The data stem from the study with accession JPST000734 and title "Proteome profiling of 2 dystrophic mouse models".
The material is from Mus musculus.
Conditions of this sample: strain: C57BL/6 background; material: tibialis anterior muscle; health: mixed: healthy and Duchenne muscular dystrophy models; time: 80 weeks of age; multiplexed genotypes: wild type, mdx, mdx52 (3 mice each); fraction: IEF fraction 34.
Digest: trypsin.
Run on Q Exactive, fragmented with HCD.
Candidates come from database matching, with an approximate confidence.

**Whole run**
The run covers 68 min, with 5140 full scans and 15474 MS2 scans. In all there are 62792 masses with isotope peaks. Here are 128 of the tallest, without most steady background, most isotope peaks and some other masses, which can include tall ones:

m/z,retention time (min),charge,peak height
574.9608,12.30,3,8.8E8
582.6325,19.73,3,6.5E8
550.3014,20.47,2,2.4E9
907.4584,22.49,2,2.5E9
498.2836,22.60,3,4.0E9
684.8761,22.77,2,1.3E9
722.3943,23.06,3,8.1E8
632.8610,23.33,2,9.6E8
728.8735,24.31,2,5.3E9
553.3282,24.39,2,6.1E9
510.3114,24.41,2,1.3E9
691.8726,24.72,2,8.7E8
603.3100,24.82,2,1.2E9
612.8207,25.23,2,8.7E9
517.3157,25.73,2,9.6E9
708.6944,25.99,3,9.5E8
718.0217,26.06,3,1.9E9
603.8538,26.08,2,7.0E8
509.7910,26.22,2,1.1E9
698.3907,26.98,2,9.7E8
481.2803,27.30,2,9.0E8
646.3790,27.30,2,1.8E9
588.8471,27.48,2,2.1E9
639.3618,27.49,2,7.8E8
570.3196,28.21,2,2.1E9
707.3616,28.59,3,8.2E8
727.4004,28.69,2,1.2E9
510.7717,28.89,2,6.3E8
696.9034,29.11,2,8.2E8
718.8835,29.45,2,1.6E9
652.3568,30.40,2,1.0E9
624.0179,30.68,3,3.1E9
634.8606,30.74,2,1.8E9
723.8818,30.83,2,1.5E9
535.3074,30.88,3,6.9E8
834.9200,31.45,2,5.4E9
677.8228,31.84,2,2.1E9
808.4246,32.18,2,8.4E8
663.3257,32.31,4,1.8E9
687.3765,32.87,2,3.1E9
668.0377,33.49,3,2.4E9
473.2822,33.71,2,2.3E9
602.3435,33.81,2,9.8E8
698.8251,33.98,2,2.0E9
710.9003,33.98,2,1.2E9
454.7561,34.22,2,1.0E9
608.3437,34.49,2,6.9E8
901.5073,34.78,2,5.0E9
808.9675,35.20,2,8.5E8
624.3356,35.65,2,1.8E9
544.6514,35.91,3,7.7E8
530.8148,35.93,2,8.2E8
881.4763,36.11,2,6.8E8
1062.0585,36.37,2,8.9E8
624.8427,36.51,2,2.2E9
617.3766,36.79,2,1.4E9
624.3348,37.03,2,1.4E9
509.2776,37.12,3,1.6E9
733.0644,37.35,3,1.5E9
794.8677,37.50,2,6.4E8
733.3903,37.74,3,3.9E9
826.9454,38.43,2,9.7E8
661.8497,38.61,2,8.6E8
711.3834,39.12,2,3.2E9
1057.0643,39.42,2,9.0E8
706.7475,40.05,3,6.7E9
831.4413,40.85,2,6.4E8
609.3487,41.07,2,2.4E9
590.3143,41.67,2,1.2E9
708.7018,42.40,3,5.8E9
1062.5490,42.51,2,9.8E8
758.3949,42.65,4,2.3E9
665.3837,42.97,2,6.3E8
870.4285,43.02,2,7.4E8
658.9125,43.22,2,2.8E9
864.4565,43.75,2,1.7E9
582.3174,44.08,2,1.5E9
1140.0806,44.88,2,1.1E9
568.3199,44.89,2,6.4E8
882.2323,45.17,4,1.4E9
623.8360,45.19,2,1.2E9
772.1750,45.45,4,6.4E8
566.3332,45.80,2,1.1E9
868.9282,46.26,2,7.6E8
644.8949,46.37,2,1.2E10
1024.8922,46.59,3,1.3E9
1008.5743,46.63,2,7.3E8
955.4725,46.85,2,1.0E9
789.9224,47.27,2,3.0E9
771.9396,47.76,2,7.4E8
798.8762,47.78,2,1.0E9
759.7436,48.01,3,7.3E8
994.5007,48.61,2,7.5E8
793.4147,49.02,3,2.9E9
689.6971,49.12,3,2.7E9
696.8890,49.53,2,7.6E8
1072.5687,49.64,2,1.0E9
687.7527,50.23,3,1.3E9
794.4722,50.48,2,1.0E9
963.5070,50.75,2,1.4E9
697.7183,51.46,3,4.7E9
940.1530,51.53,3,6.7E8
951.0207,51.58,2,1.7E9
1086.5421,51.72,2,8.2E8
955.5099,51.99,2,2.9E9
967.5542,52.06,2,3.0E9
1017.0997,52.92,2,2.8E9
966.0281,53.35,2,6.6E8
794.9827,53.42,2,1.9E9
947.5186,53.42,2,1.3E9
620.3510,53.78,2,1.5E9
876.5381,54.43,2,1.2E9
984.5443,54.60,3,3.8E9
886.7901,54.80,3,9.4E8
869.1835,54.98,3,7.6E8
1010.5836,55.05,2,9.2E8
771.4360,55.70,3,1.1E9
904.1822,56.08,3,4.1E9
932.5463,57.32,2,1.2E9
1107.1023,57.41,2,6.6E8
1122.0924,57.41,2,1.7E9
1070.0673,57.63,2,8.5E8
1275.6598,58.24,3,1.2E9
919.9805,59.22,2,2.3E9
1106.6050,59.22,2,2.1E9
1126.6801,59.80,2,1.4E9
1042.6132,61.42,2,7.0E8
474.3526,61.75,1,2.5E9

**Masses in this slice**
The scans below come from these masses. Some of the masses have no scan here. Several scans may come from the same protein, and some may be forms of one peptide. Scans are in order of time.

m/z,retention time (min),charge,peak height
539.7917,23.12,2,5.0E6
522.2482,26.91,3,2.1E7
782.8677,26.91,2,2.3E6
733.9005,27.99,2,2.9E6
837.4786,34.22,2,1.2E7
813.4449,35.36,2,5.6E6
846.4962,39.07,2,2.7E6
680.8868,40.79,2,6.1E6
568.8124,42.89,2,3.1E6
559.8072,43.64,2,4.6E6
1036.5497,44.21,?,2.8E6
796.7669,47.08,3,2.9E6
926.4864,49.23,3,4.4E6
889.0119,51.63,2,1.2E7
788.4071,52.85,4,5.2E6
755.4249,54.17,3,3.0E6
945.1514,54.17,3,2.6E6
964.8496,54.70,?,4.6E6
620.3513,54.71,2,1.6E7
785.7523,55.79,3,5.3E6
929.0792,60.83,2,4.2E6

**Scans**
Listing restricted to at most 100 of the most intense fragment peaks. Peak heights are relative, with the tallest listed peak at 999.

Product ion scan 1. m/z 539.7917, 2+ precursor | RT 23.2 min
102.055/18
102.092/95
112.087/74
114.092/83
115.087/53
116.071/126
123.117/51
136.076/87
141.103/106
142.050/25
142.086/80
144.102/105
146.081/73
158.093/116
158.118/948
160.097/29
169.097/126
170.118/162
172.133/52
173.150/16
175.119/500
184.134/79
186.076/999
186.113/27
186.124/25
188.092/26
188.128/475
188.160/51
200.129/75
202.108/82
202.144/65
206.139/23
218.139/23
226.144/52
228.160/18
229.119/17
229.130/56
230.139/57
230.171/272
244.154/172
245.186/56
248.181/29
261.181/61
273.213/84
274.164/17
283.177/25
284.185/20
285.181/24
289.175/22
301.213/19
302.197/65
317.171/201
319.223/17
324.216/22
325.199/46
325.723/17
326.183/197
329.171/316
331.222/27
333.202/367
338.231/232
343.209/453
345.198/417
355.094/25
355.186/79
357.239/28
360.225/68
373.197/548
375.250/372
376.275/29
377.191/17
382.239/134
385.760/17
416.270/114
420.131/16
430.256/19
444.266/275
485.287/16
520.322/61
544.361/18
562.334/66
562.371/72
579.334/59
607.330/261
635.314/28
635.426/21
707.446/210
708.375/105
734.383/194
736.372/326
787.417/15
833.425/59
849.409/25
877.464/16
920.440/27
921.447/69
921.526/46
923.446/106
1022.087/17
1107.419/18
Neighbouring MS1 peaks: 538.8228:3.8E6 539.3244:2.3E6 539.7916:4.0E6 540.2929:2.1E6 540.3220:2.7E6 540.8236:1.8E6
Best candidate: [+229.1629]-DVYEPAR, 98%
Peak annotations: 102.055 imm. E, 112.087 imm. R-NH3, 136.076 imm. Y, 158.093 y1-NH3, 175.119 y1, 229.130 y2-NH3, 230.171 tag ion, 325.199 y3-H2O, 326.183 y3-NH3, 343.209 y3, 345.198 b1, 416.270 a2, 444.266 b2, 579.334 a3, 607.330 b3, 635.314 y5, 708.375 a4, 734.383 y6, 736.372 b4, 833.425 b5

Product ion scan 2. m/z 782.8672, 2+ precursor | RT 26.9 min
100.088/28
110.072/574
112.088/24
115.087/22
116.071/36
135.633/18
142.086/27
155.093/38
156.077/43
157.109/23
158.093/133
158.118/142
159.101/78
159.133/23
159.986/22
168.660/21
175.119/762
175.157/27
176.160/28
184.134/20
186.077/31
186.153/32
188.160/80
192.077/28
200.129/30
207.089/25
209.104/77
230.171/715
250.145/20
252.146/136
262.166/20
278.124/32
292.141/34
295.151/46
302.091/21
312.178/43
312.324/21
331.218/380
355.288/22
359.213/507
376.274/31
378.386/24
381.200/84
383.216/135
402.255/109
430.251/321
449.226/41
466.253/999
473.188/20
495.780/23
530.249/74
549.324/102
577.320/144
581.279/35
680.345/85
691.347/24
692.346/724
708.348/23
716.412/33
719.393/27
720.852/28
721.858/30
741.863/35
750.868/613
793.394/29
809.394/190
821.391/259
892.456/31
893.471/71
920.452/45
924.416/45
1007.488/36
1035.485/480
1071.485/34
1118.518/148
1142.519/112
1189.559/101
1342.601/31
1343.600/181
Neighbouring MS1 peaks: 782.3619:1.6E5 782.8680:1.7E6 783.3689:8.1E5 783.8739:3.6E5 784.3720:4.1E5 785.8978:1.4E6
Best candidate: [+229.1629]-EAFDEVDM[+15.9949]AHR, 99%
Peak annotations: 110.072 imm. H, 112.088 imm. R-NH3, 157.109 y1-H2O, 158.093 y1-NH3, 175.119 y1, 209.104 int(AH), 230.171 tag ion, 295.151 y2-NH3, 312.178 y2, 331.218 a1, 359.213 b1, 383.216 y3, 402.255 a2, 430.251 b2, 466.253 y4-CH4SO, 530.249 y4, 549.324 a3, 577.320 b3, 581.279 y5-CH4SO, 680.345 y6-CH4SO, 692.346 b4, 750.868 parent-CH4SO++, 793.394 a5, 809.394 y7-CH4SO, 821.391 b5, 920.452 b6, 924.416 y8-CH4SO, 1007.488 a7, 1035.485 b7, 1071.485 y9-CH4SO, 1118.518 b8-CH4SO, 1142.519 y10-CH4SO, 1189.559 b9-CH4SO

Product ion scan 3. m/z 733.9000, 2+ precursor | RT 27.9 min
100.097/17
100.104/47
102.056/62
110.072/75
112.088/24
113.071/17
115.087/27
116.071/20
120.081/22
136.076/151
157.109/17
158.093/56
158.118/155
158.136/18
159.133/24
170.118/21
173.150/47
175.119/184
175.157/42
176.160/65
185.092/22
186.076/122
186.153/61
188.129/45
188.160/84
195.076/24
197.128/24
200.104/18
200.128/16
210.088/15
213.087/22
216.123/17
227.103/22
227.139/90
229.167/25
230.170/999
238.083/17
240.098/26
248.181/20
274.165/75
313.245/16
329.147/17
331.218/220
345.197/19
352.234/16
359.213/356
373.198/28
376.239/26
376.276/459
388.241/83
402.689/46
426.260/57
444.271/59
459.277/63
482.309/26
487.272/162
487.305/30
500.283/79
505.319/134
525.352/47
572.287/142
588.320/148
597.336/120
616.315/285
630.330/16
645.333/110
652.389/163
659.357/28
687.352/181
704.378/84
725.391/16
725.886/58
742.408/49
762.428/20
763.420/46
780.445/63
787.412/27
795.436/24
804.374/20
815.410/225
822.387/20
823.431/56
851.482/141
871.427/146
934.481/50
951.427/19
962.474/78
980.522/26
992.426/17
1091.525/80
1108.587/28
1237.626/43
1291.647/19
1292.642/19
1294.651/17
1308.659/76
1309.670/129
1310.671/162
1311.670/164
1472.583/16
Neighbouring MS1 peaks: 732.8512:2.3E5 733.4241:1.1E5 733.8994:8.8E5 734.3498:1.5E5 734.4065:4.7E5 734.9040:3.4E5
Best candidate: [+229.1629]-EQEAQFEK[+229.1629], 99%
Peak annotations: 102.056 imm. E, 120.081 imm. F, 230.170 tag ion, 329.147 int(QEA), 331.218 a1, 359.213 b1, 376.276 y1, 459.277 a2, 487.272 b2, 487.305 y2-H2O, 505.319 y2, 588.320 a3, 616.315 b3, 652.389 y3, 659.357 a4, 687.352 b4, 725.391 parent-NH3++, 762.428 y4-H2O, 763.420 y4-NH3, 780.445 y4, 787.412 a5, 815.410 b5, 851.482 y5, 934.481 a6, 962.474 b6, 980.522 y6, 1091.525 b7, 1108.587 y7

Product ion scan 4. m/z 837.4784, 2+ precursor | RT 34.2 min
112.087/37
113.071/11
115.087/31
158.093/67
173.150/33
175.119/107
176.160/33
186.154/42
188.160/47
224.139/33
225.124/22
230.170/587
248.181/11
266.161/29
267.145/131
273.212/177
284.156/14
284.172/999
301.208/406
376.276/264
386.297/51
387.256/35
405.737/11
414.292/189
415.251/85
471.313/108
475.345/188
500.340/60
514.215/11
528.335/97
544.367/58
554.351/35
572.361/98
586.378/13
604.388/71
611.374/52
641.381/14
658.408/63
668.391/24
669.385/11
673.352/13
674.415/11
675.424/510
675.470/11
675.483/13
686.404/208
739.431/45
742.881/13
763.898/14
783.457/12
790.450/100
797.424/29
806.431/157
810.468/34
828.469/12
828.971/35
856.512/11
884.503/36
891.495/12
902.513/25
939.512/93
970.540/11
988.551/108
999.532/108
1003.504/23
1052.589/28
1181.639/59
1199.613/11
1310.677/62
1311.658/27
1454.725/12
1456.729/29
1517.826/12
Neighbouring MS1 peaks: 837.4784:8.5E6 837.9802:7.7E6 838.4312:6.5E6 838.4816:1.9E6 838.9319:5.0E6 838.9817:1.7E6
Best candidate: [+229.1629]-ALGTNPTN[+0.9840]AEVK[+229.1629], 99%
Peak annotations: 230.170 tag ion, 273.212 a1, 301.208 b1, 376.276 y1, 386.297 a2, 414.292 b2, 471.313 b3, 475.345 y2, 514.215 int(PTN[+0.9840]AE), 544.367 a4, 554.351 b4-H2O, 572.361 b4, 586.378 y3-H2O, 604.388 y3, 658.408 a5, 668.391 b5-H2O, 675.424 y4, 686.404 b5, 783.457 b6, 790.450 y5, 828.469 parent-H2O++, 828.971 parent-NH3++, 856.512 a7, 884.503 b7, 891.495 y6, 970.540 y7-H2O, 988.551 y7, 999.532 b8, 1199.613 b10

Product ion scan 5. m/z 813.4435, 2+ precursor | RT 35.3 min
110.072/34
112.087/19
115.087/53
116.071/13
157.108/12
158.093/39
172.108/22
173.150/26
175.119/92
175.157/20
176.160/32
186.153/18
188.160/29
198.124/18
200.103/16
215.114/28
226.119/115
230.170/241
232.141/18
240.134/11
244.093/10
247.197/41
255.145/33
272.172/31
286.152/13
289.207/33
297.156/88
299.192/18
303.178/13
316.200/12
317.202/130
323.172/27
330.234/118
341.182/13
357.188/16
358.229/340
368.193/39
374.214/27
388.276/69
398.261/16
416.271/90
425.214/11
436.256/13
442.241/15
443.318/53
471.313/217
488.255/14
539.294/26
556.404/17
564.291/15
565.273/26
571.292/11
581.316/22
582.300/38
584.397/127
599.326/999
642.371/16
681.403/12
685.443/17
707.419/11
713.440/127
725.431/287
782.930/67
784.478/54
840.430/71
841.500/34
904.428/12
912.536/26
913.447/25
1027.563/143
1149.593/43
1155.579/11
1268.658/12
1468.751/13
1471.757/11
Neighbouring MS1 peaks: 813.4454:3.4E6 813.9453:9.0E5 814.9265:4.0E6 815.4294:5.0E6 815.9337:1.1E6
Best candidate: [+229.1629]-QLLEAGADPQAAGR, 99%
Peak annotations: 112.087 imm. R-NH3, 157.108 y1-H2O, 158.093 y1-NH3, 172.108 int(QA-CO), 175.119 y1, 198.124 int(PQ-CO), 200.103 int(QA), 215.114 y2-NH3, 226.119 int(PQ), 230.170 tag ion, 232.141 y2, 244.093 int(GAD), 286.152 y3-NH3, 297.156 int(PQA), 303.178 y3, 330.234 a1, 357.188 y4-NH3, 358.229 b1, 368.193 int(PQAA), 374.214 y4, 425.214 int(PQAAG), 443.318 a2, 471.313 b2, 556.404 a3, 582.300 y6-NH3, 584.397 b3, 599.326 y6, 685.443 a4, 713.440 b4, 784.478 b5, 841.500 b6, 912.536 b7, 913.447 y10, 1027.563 b8, 1155.579 y12, 1268.658 y13

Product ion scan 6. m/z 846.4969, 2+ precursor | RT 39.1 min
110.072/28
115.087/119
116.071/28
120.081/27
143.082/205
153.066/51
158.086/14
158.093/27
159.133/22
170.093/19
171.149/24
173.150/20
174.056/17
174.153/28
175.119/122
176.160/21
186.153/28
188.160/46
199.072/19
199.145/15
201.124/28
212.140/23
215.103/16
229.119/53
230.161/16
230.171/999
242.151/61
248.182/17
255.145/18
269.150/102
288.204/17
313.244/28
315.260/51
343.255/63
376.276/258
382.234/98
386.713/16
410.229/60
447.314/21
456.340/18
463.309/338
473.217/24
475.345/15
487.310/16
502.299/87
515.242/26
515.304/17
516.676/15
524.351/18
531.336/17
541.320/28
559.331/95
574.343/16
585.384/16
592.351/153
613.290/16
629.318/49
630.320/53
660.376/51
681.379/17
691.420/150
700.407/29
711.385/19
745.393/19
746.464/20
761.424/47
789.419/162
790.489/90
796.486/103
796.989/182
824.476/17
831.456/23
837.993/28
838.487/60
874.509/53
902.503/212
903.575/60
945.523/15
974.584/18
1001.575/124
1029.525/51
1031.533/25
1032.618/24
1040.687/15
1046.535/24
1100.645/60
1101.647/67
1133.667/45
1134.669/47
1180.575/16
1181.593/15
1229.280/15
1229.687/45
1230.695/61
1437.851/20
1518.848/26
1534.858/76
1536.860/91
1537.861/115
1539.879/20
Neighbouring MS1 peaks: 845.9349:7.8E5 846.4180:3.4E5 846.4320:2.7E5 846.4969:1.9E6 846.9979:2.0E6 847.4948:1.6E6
Best candidate: [+229.1629]-TK[+100.0160]TEIVVESK[+229.1629], 90%
Peak annotations: 230.171 tag ion, 376.276 y1, 463.309 y2, 531.336 a2, 541.320 b2-H2O, 559.331 b2, 574.343 y3-H2O, 592.351 y3, 660.376 b3, 691.420 y4, 761.424 a4, 789.419 b4, 790.489 y5, 874.509 a5, 902.503 b5, 903.575 y6, 1001.575 b6, 1032.618 y7, 1100.645 b7, 1101.647 b7 M+1, 1133.667 y8, 1134.669 y8 M+1, 1229.687 b8, 1230.695 b8 M+1

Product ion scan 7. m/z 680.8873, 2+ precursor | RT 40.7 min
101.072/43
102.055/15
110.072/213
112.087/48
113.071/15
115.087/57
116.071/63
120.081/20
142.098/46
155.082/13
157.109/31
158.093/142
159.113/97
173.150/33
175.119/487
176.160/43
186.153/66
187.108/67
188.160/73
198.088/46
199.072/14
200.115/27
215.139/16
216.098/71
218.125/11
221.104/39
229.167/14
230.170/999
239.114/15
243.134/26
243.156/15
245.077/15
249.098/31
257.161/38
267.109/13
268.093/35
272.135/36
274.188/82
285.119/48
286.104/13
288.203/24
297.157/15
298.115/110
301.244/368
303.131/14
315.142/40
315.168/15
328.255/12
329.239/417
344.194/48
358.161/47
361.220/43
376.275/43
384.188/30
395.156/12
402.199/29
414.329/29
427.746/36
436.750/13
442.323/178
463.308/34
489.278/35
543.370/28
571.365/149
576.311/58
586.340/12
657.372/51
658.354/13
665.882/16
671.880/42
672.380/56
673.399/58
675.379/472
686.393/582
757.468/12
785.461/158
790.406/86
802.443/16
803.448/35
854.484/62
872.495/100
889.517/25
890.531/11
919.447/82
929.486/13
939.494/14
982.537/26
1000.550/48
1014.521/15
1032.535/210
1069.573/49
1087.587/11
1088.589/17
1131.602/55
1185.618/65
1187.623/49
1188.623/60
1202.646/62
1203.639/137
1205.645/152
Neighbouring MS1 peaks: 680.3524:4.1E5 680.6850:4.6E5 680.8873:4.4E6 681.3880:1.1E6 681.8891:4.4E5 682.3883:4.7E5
Best candidate: [+229.1629]-VLEDVSQSVR, 99%
Peak annotations: 101.072 imm. Q, 102.055 imm. E, 112.087 imm. R-NH3, 157.109 y1-H2O, 158.093 y1-NH3, 159.113 int(VS-CO), 175.119 y1, 187.108 int(VS), 198.088 int(SQ-H2O), 215.139 int(LE-CO), 216.098 int(SQ), 230.170 tag ion, 243.134 int(LE), 245.077 int(ED), 257.161 y2-NH3, 274.188 y2, 285.119 int(SQS-H2O), 297.157 int(VSQ-H2O), 301.244 a1, 303.131 int(SQS), 315.168 int(VSQ), 329.239 b1, 344.194 y3-NH3, 358.161 int(LED), 361.220 y3, 402.199 int(VSQS), 414.329 a2, 442.323 b2, 489.278 y4, 543.370 a3, 571.365 b3, 576.311 y5, 657.372 y6-H2O, 658.354 y6-NH3, 671.880 parent-H2O++, 672.380 parent-H2O++ M+1, 675.379 y6, 686.393 b4, 757.468 a5, 785.461 b5, 790.406 y7, 854.484 b6-H2O, 872.495 b6, 919.447 y8, 982.537 b7-H2O, 1000.550 b7, 1014.521 y9-H2O, 1032.535 y9, 1069.573 b8-H2O, 1087.587 b8

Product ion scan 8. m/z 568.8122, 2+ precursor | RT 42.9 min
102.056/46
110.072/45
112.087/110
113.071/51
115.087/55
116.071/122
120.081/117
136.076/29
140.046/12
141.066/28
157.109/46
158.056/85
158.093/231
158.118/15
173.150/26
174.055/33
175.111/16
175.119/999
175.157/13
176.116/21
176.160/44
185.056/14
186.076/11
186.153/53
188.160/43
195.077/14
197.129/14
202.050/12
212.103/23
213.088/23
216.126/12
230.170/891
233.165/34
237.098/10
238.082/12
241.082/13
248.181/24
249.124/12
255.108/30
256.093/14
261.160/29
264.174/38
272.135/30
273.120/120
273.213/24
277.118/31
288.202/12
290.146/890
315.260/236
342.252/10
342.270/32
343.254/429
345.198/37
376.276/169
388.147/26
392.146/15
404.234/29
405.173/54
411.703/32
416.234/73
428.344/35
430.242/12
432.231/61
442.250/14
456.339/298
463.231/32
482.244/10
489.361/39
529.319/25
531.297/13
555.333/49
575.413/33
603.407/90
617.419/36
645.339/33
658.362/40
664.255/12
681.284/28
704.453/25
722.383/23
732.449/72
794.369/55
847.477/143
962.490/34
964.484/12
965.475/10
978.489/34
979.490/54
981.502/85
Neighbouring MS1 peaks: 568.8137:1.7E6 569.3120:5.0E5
Best candidate: [+229.1629]-IIFEDDR, 99%
Peak annotations: 102.056 imm. E, 112.087 imm. R-NH3, 120.081 imm. F, 157.109 y1-H2O, 158.093 y1-NH3, 175.119 y1, 230.170 tag ion, 233.165 int(IF-CO), 249.124 int(FE-CO), 261.160 int(IF), 272.135 y2-H2O, 273.120 y2-NH3, 277.118 int(FE), 290.146 y2, 315.260 a1, 343.254 b1, 388.147 y3-NH3, 392.146 int(FED), 405.173 y3, 428.344 a2, 456.339 b2, 575.413 a3, 603.407 b3, 664.255 y5-NH3, 681.284 y5, 704.453 a4, 732.449 b4, 794.369 y6, 847.477 b5

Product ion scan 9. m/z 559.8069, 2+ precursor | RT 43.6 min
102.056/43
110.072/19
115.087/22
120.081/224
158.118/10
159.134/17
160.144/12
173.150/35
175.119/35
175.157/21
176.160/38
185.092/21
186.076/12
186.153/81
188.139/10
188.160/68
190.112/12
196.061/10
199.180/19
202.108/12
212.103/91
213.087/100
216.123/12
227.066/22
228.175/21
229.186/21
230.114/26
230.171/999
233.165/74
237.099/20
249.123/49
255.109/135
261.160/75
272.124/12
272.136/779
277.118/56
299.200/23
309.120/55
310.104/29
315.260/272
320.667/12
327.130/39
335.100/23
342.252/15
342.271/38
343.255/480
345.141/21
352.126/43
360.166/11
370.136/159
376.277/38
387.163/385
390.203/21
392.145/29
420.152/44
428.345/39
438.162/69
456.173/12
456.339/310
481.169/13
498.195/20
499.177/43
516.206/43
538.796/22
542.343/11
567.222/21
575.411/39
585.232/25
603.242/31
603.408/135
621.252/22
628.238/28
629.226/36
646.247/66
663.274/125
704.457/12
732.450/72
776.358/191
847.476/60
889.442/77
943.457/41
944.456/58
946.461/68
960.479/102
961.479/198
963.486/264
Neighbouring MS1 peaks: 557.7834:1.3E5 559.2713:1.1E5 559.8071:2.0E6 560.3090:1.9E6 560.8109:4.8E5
Against scan 8, the neutral mass is about 18.01 Da lighter. The peaks in common include that scan's b1, b2, b3, b4, b5 and y1. Shifted by that mass: that scan's y2 to 272.136, y3 to 387.163, y5 to 663.274, y6 to 776.358.
Best candidate: [+229.1629]-IIFEDD[-18.0106]R, 90%
Peak annotations: 102.056 imm. E, 120.081 imm. F, 175.119 y1, 230.171 tag ion, 233.165 int(IF-CO), 249.123 int(FE-CO), 255.109 y2-NH3, 261.160 int(IF), 272.136 y2, 277.118 int(FE), 315.260 a1, 343.255 b1, 370.136 y3-NH3, 387.163 y3, 390.203 int(IFE), 392.145 int(FED), 428.345 a2, 456.339 b2, 498.195 y4-H2O, 499.177 y4-NH3, 516.206 y4, 575.411 a3, 603.408 b3, 646.247 y5-NH3, 663.274 y5, 704.457 a4, 732.450 b4, 776.358 y6, 847.476 b5

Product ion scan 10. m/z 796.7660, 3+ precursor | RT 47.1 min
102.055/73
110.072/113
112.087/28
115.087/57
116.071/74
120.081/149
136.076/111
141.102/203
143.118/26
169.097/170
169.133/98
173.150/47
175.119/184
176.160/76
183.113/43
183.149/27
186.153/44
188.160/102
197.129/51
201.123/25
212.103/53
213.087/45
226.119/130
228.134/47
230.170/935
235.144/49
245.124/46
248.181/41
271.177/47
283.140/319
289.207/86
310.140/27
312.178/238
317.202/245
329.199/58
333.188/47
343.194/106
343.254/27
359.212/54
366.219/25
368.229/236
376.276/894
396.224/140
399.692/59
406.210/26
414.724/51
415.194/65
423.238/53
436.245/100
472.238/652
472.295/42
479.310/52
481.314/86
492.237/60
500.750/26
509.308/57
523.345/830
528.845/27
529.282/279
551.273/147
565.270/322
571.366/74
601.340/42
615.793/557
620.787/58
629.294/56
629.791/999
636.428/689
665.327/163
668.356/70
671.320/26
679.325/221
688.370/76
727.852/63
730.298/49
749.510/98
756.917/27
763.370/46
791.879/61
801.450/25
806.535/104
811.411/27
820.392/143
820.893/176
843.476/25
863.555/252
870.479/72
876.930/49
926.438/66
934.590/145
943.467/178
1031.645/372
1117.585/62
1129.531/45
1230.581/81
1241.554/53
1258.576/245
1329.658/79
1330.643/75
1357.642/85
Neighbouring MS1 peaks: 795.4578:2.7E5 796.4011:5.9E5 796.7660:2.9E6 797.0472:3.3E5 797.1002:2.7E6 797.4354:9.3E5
Best candidate: [+229.1629]-SPDRE[+14.0157]DGEEVPAGGILFK[+229.1629], 90%
Peak annotations: 102.055 imm. E, 112.087 imm. R-NH3, 120.081 imm. F, 141.102 int(PA-CO), 169.097 int(PA), 169.133 int(VP-CO), 197.129 int(VP), 213.087 int(PD), 226.119 int(PAG), 228.134 int(GGI), 230.170 tag ion, 283.140 int(PAGG), 289.207 a1, 317.202 b1, 343.194 b4++, 376.276 y1, 396.224 int(PAGGI), 406.210 b5-NH3++, 414.724 b5++, 415.194 int(DRE[+14.0157]), 472.238 b6++, 492.237 b7-NH3++, 500.750 b7++, 509.308 int(PAGGIL), 523.345 y2, 529.282 b3, 565.270 b8++, 620.787 b9-H2O++, 629.791 b9++, 636.428 y3, 668.356 b4-NH3, 679.325 b10++, 727.852 b11++, 749.510 y4, 763.370 b12++, 791.879 b13++, 806.535 y5, 811.411 b5-NH3, 820.392 b14++, 820.893 b14++ M+1, 863.555 y6, 876.930 b15++, 926.438 b6-NH3, 934.590 y7, 943.467 b6, 1031.645 y8, 1129.531 b8, 1230.581 a9, 1241.554 b9-NH3, 1258.576 b9, 1357.642 b10

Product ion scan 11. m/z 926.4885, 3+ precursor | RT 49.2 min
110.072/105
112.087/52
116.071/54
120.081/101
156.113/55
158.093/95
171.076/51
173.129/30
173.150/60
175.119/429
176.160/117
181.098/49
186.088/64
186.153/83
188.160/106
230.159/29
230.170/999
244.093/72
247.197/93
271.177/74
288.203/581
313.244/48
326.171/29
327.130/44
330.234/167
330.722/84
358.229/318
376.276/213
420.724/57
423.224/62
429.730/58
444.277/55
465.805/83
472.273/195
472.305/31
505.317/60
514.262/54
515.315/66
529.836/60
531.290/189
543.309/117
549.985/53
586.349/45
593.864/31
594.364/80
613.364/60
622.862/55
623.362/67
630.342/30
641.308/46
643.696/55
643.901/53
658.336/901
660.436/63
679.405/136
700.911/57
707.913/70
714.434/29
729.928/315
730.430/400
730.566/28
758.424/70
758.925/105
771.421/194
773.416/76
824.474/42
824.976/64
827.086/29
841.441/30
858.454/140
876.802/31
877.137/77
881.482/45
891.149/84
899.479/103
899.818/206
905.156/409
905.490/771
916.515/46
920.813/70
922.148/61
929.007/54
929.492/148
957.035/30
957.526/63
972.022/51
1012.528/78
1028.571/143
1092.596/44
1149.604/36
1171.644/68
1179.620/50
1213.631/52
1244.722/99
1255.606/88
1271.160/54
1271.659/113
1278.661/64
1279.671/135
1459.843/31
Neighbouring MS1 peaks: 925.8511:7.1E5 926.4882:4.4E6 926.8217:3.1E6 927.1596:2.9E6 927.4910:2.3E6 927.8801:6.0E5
Best candidate: [+229.1629]-QNADISAM[+15.9949]QDTINK[+229.1629]LENELR, 99%
Peak annotations: 112.087 imm. R-NH3, 158.093 y1-NH3, 175.119 y1, 230.170 tag ion, 271.177 y2-NH3, 288.203 y2, 330.234 a1, 358.229 b1, 444.277 a2, 472.273 b2, 514.262 y4-NH3, 515.315 a3, 531.290 y4, 543.309 b3, 622.862 y8++, 623.362 y8++ M+1, 630.342 a4, 641.308 b4-NH3, 658.336 b4, 679.405 y9++, 714.434 int(NK[+229.1629]LE), 729.928 y10++, 730.430 y10++ M+1, 771.421 b5, 773.416 y6, 858.454 b6, 905.156 parent-CH4SO+++, 905.490 parent-CH4SO+++ M+1, 920.813 parent-NH3+++, 929.492 b7, 1012.528 b8-CH4SO, 1244.722 y8, 1255.606 b10-CH4SO

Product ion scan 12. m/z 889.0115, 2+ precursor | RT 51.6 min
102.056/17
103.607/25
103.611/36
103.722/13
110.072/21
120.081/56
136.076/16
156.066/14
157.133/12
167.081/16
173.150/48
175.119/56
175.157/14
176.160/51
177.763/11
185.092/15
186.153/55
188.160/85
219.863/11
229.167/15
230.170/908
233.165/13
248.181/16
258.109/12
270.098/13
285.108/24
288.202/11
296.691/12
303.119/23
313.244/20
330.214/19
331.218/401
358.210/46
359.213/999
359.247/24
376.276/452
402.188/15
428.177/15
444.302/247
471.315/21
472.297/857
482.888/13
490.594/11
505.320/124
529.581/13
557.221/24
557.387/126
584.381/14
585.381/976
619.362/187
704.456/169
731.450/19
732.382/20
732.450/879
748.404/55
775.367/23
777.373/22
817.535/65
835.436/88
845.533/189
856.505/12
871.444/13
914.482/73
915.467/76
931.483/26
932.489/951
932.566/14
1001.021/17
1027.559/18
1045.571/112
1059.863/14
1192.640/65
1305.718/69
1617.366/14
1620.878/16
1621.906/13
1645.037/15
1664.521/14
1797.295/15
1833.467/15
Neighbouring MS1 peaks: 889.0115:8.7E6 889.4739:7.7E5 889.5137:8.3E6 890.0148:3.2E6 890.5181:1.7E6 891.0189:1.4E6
Best candidate: [+229.1629]-EILFIPSENEK[+229.1629], 99%
Peak annotations: 102.056 imm. E, 120.081 imm. F, 167.081 int(PS-H2O), 185.092 int(PS), 230.170 tag ion, 331.218 a1, 358.210 int(FIP), 359.213 b1, 359.247 y1-NH3, 376.276 y1, 428.177 int(PSEN), 444.302 a2, 472.297 b2, 505.320 y2, 557.221 int(PSENE), 557.387 a3, 585.381 b3, 619.362 y3, 704.456 a4, 732.450 b4, 748.404 y4, 817.535 a5, 835.436 y5, 845.533 b5, 914.482 y6-H2O, 915.467 y6-NH3, 932.489 y6, 1027.559 y7-H2O, 1045.571 y7, 1192.640 y8, 1305.718 y9

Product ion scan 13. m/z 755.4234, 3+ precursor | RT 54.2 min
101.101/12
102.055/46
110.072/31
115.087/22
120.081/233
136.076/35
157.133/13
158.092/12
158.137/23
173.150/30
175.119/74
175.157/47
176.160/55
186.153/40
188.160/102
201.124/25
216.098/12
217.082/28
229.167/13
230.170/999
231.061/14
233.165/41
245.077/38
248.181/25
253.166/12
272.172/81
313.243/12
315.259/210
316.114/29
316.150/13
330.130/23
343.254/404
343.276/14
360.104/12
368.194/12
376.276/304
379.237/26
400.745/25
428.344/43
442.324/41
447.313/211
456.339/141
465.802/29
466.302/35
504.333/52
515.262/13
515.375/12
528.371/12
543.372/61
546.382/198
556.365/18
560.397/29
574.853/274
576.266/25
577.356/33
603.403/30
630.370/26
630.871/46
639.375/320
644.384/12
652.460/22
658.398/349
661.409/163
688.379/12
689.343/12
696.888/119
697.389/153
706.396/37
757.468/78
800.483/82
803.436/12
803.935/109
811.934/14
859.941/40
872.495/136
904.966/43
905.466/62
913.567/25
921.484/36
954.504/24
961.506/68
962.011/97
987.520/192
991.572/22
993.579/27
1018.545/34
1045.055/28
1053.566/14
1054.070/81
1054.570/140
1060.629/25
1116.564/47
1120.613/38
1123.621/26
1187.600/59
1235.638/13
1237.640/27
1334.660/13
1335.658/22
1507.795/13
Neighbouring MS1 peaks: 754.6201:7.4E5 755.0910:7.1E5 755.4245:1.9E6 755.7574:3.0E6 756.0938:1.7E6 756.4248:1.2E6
Best candidate: [+229.1629]-LLSDVDDEAFIRDVAK[+229.1629], 75% / something unlisted, 25%
Peak annotations: 102.055 imm. E, 120.081 imm. F, 201.124 int(LS), 217.082 int(DE-CO), 230.170 tag ion, 231.061 int(DD), 245.077 int(DE), 315.259 a1, 316.114 int(DEA), 316.150 int(LSD), 330.130 int(DVD), 343.254 b1, 360.104 int(DDE), 376.276 y1, 400.745 y5-NH3++, 428.344 a2, 447.313 y2, 456.339 b2, 465.802 y6++, 466.302 y6++ M+1, 515.375 a3, 528.371 y3-H2O, 543.372 b3, 546.382 y3, 574.853 y8++, 630.370 y9-H2O++, 639.375 y9++, 644.384 y4-NH3, 658.398 b4, 661.409 y4, 688.379 y10-NH3++, 696.888 y10++, 697.389 y10++ M+1, 757.468 b5, 800.483 y5-NH3, 803.935 y12++, 859.941 b13++, 872.495 b6, 904.966 y14++, 905.466 y14++ M+1, 913.567 y6-NH3, 961.506 y15++, 962.011 y15++ M+1, 987.520 b7, 1060.629 y7-NH3, 1116.564 b8, 1187.600 b9, 1334.660 b10, 1507.795 y11

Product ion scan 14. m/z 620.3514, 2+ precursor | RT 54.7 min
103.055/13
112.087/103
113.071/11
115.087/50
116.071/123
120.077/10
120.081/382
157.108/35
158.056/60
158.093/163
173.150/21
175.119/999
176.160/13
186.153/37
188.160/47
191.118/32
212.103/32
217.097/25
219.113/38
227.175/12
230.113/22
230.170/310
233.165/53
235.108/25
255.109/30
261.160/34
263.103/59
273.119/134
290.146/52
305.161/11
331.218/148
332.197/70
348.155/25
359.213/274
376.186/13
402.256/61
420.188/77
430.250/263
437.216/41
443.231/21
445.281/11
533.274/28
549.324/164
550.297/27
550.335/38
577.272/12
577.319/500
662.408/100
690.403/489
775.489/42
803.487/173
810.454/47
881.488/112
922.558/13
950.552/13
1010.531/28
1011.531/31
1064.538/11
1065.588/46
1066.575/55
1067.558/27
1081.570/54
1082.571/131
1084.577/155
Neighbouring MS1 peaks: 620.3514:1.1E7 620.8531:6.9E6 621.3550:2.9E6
Best candidate: [+229.1629]-EAFLLFDR, 99%
Peak annotations: 112.087 imm. R-NH3, 120.081 imm. F, 157.108 y1-H2O, 158.093 y1-NH3, 175.119 y1, 191.118 int(AF-CO), 219.113 int(AF), 227.175 int(LL), 230.170 tag ion, 233.165 int(FL-CO), 235.108 int(FD-CO), 261.160 int(FL), 263.103 int(FD), 273.119 y2-NH3, 290.146 y2, 331.218 a1, 332.197 y5++, 359.213 b1, 376.186 int(LFD), 402.256 a2, 420.188 y3-NH3, 430.250 b2, 437.216 y3, 445.281 int(AFLL), 533.274 y4-NH3, 549.324 a3, 550.297 y4, 577.319 b3, 662.408 a4, 690.403 b4, 775.489 a5, 803.487 b5, 810.454 y6, 881.488 y7, 922.558 a6, 950.552 b6, 1065.588 b7

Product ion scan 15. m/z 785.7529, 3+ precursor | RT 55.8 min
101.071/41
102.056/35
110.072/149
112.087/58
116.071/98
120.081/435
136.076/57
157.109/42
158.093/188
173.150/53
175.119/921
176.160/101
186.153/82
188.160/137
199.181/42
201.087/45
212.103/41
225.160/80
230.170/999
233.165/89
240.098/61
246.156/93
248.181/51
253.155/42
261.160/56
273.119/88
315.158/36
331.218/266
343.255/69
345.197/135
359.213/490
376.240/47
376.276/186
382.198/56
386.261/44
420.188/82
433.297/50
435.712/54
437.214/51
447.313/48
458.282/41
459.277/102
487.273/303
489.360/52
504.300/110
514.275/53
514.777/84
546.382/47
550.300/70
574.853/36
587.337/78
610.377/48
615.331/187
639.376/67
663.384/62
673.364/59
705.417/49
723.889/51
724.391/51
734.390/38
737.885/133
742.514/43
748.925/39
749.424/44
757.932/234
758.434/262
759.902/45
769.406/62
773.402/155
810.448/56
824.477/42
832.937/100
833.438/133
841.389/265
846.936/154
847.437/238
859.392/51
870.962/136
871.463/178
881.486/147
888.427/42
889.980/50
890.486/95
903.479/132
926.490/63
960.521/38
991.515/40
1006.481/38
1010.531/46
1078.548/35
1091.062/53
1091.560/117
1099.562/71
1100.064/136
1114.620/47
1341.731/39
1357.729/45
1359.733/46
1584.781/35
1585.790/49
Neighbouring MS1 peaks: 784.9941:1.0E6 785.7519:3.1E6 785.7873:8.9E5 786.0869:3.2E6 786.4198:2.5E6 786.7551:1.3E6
Against scan 14, the neutral mass is about 1115.55 Da heavier. Shared peaks include that scan's b1, y1, y3, y4, y6 and y7.
Best candidate: [+229.1629]-EQQED[-18.0106]FK[+229.1629]EAFLLFDR, 80% / [+229.1629]-EQQE[-18.0106]DFK[+229.1629]EAFLLFDR, 10%
The doubt is over which residue is modified.
Peak annotations under the best match: 101.071 imm. Q, 102.056 imm. E, 112.087 imm. R-NH3, 120.081 imm. F, 157.109 y1-H2O, 158.093 y1-NH3, 175.119 y1, 201.087 int(EA), 230.170 tag ion, 233.165 int(FL-CO), 261.160 int(FL), 273.119 y2-NH3, 331.218 a1, 359.213 b1, 420.188 y3-NH3, 437.214 y3, 459.277 a2, 487.273 b2, 550.300 y4, 587.337 a3, 615.331 b3, 663.384 y5, 673.364 b7++, 705.417 int(FK[+229.1629]EA), 737.885 b8++, 748.925 y10-H2O++, 749.424 y10-NH3++, 757.932 y10++, 758.434 y10++ M+1, 773.402 b9++, 810.448 y6, 841.389 b5, 846.936 b10++, 847.437 b10++ M+1, 870.962 y12++, 871.463 y12++ M+1, 881.486 y7, 903.479 b11++, 1010.531 y8, 1091.062 b14++, 1091.560 b14++ M+1

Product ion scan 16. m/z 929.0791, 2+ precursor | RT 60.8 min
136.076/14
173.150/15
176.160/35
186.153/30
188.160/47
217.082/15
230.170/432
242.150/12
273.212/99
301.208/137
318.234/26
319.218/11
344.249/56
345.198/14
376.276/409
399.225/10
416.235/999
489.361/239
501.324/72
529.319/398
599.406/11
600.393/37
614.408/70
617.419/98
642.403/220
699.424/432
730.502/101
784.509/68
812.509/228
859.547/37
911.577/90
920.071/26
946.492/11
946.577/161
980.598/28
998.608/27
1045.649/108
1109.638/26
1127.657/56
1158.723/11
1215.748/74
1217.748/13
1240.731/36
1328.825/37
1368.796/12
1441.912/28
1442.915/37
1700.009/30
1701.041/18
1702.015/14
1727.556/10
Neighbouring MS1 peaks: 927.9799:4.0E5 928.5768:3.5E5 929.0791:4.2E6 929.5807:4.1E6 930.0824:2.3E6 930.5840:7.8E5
Best candidate: [+229.1629]-ADLLGIVSELQLK[+229.1629], 99%
Peak annotations: 217.082 int(SE), 230.170 tag ion, 242.150 int(LQ), 273.212 a1, 301.208 b1, 376.276 y1, 399.225 int(DLLG), 416.235 b2, 489.361 y2, 501.324 a3, 529.319 b3, 599.406 y3-H2O, 600.393 y3-NH3, 614.408 a4, 617.419 y3, 642.403 b4, 699.424 b5, 730.502 y4, 784.509 a6, 812.509 b6, 859.547 y5, 911.577 b7, 920.071 parent-H2O++, 946.577 y6, 980.598 b8-H2O, 998.608 b8, 1045.649 y7, 1109.638 b9-H2O, 1127.657 b9, 1158.723 y8, 1215.748 y9, 1240.731 b10, 1328.825 y10, 1368.796 b11, 1441.912 y11, 1442.915 y11 M+1

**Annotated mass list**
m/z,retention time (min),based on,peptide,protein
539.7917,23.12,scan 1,[+229.1629]-DVYEPAR,Adprs
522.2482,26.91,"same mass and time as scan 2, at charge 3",[+229.1629]-EAFDEVDM[+15.9949]AHR,Adprs
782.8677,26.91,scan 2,[+229.1629]-EAFDEVDM[+15.9949]AHR,Adprs
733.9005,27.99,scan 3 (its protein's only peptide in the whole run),[+229.1629]-EQEAQFEK[+229.1629],Ctnnd1 (rests on one peptide)
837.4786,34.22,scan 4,[+229.1629]-ALGTNPTN[+0.9840]AEVK[+229.1629],Myl1
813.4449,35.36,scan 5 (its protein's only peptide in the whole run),[+229.1629]-QLLEAGADPQAAGR,Asb16 (rests on one peptide)
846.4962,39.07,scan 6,[+229.1629]-TK[+100.0160]TEIVVESK[+229.1629],Synm
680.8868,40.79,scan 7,[+229.1629]-VLEDVSQSVR,Synm
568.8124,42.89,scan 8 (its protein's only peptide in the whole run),[+229.1629]-IIFEDDR,Hint1 (rests on one peptide)
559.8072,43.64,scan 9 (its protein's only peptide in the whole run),[+229.1629]-IIFEDD[-18.0106]R,Hint1 (rests on one peptide)
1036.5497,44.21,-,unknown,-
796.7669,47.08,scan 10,[+229.1629]-SPDRE[+14.0157]DGEEVPAGGILFK[+229.1629],Synm
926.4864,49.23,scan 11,[+229.1629]-QNADISAM[+15.9949]QDTINK[+229.1629]LENELR,Nefl
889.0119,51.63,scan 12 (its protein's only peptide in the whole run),[+229.1629]-EILFIPSENEK[+229.1629],Ngly1 (rests on one peptide)
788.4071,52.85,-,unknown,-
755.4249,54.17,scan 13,[+229.1629]-LLSDVDDEAFIRDVAK[+229.1629] (uncertain),-
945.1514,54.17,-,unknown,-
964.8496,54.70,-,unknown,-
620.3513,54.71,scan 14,[+229.1629]-EAFLLFDR,Myl1 (or a close relative)
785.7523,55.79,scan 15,[+229.1629]-EQQED[-18.0106]FK[+229.1629]EAFLLFDR (site uncertain),Myl1
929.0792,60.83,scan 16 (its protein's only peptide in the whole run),[+229.1629]-ADLLGIVSELQLK[+229.1629],Optn (rests on one peptide)

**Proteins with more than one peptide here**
- Scans 1 and 2: 2 peptides of ADP-ribosylhydrolase ARH3 (Adprs, Q8CG72). These scans cover residues 99-109 and 140-146 of its 370 residues.
- Scans 4, 14 and 15: 3 peptides of Myosin light chain 1/3, skeletal muscle isoform (Myl1, P05977). These scans cover residues 44-58 and 75-86 of its 188 residues. 1 of the peptides could also come from a close relative.
- Scans 6, 7 and 10: 3 peptides of Synemin (Synm, Q70IV5). These scans cover residues 684-693, 1049-1066 and 1116-1125 of its 1561 residues.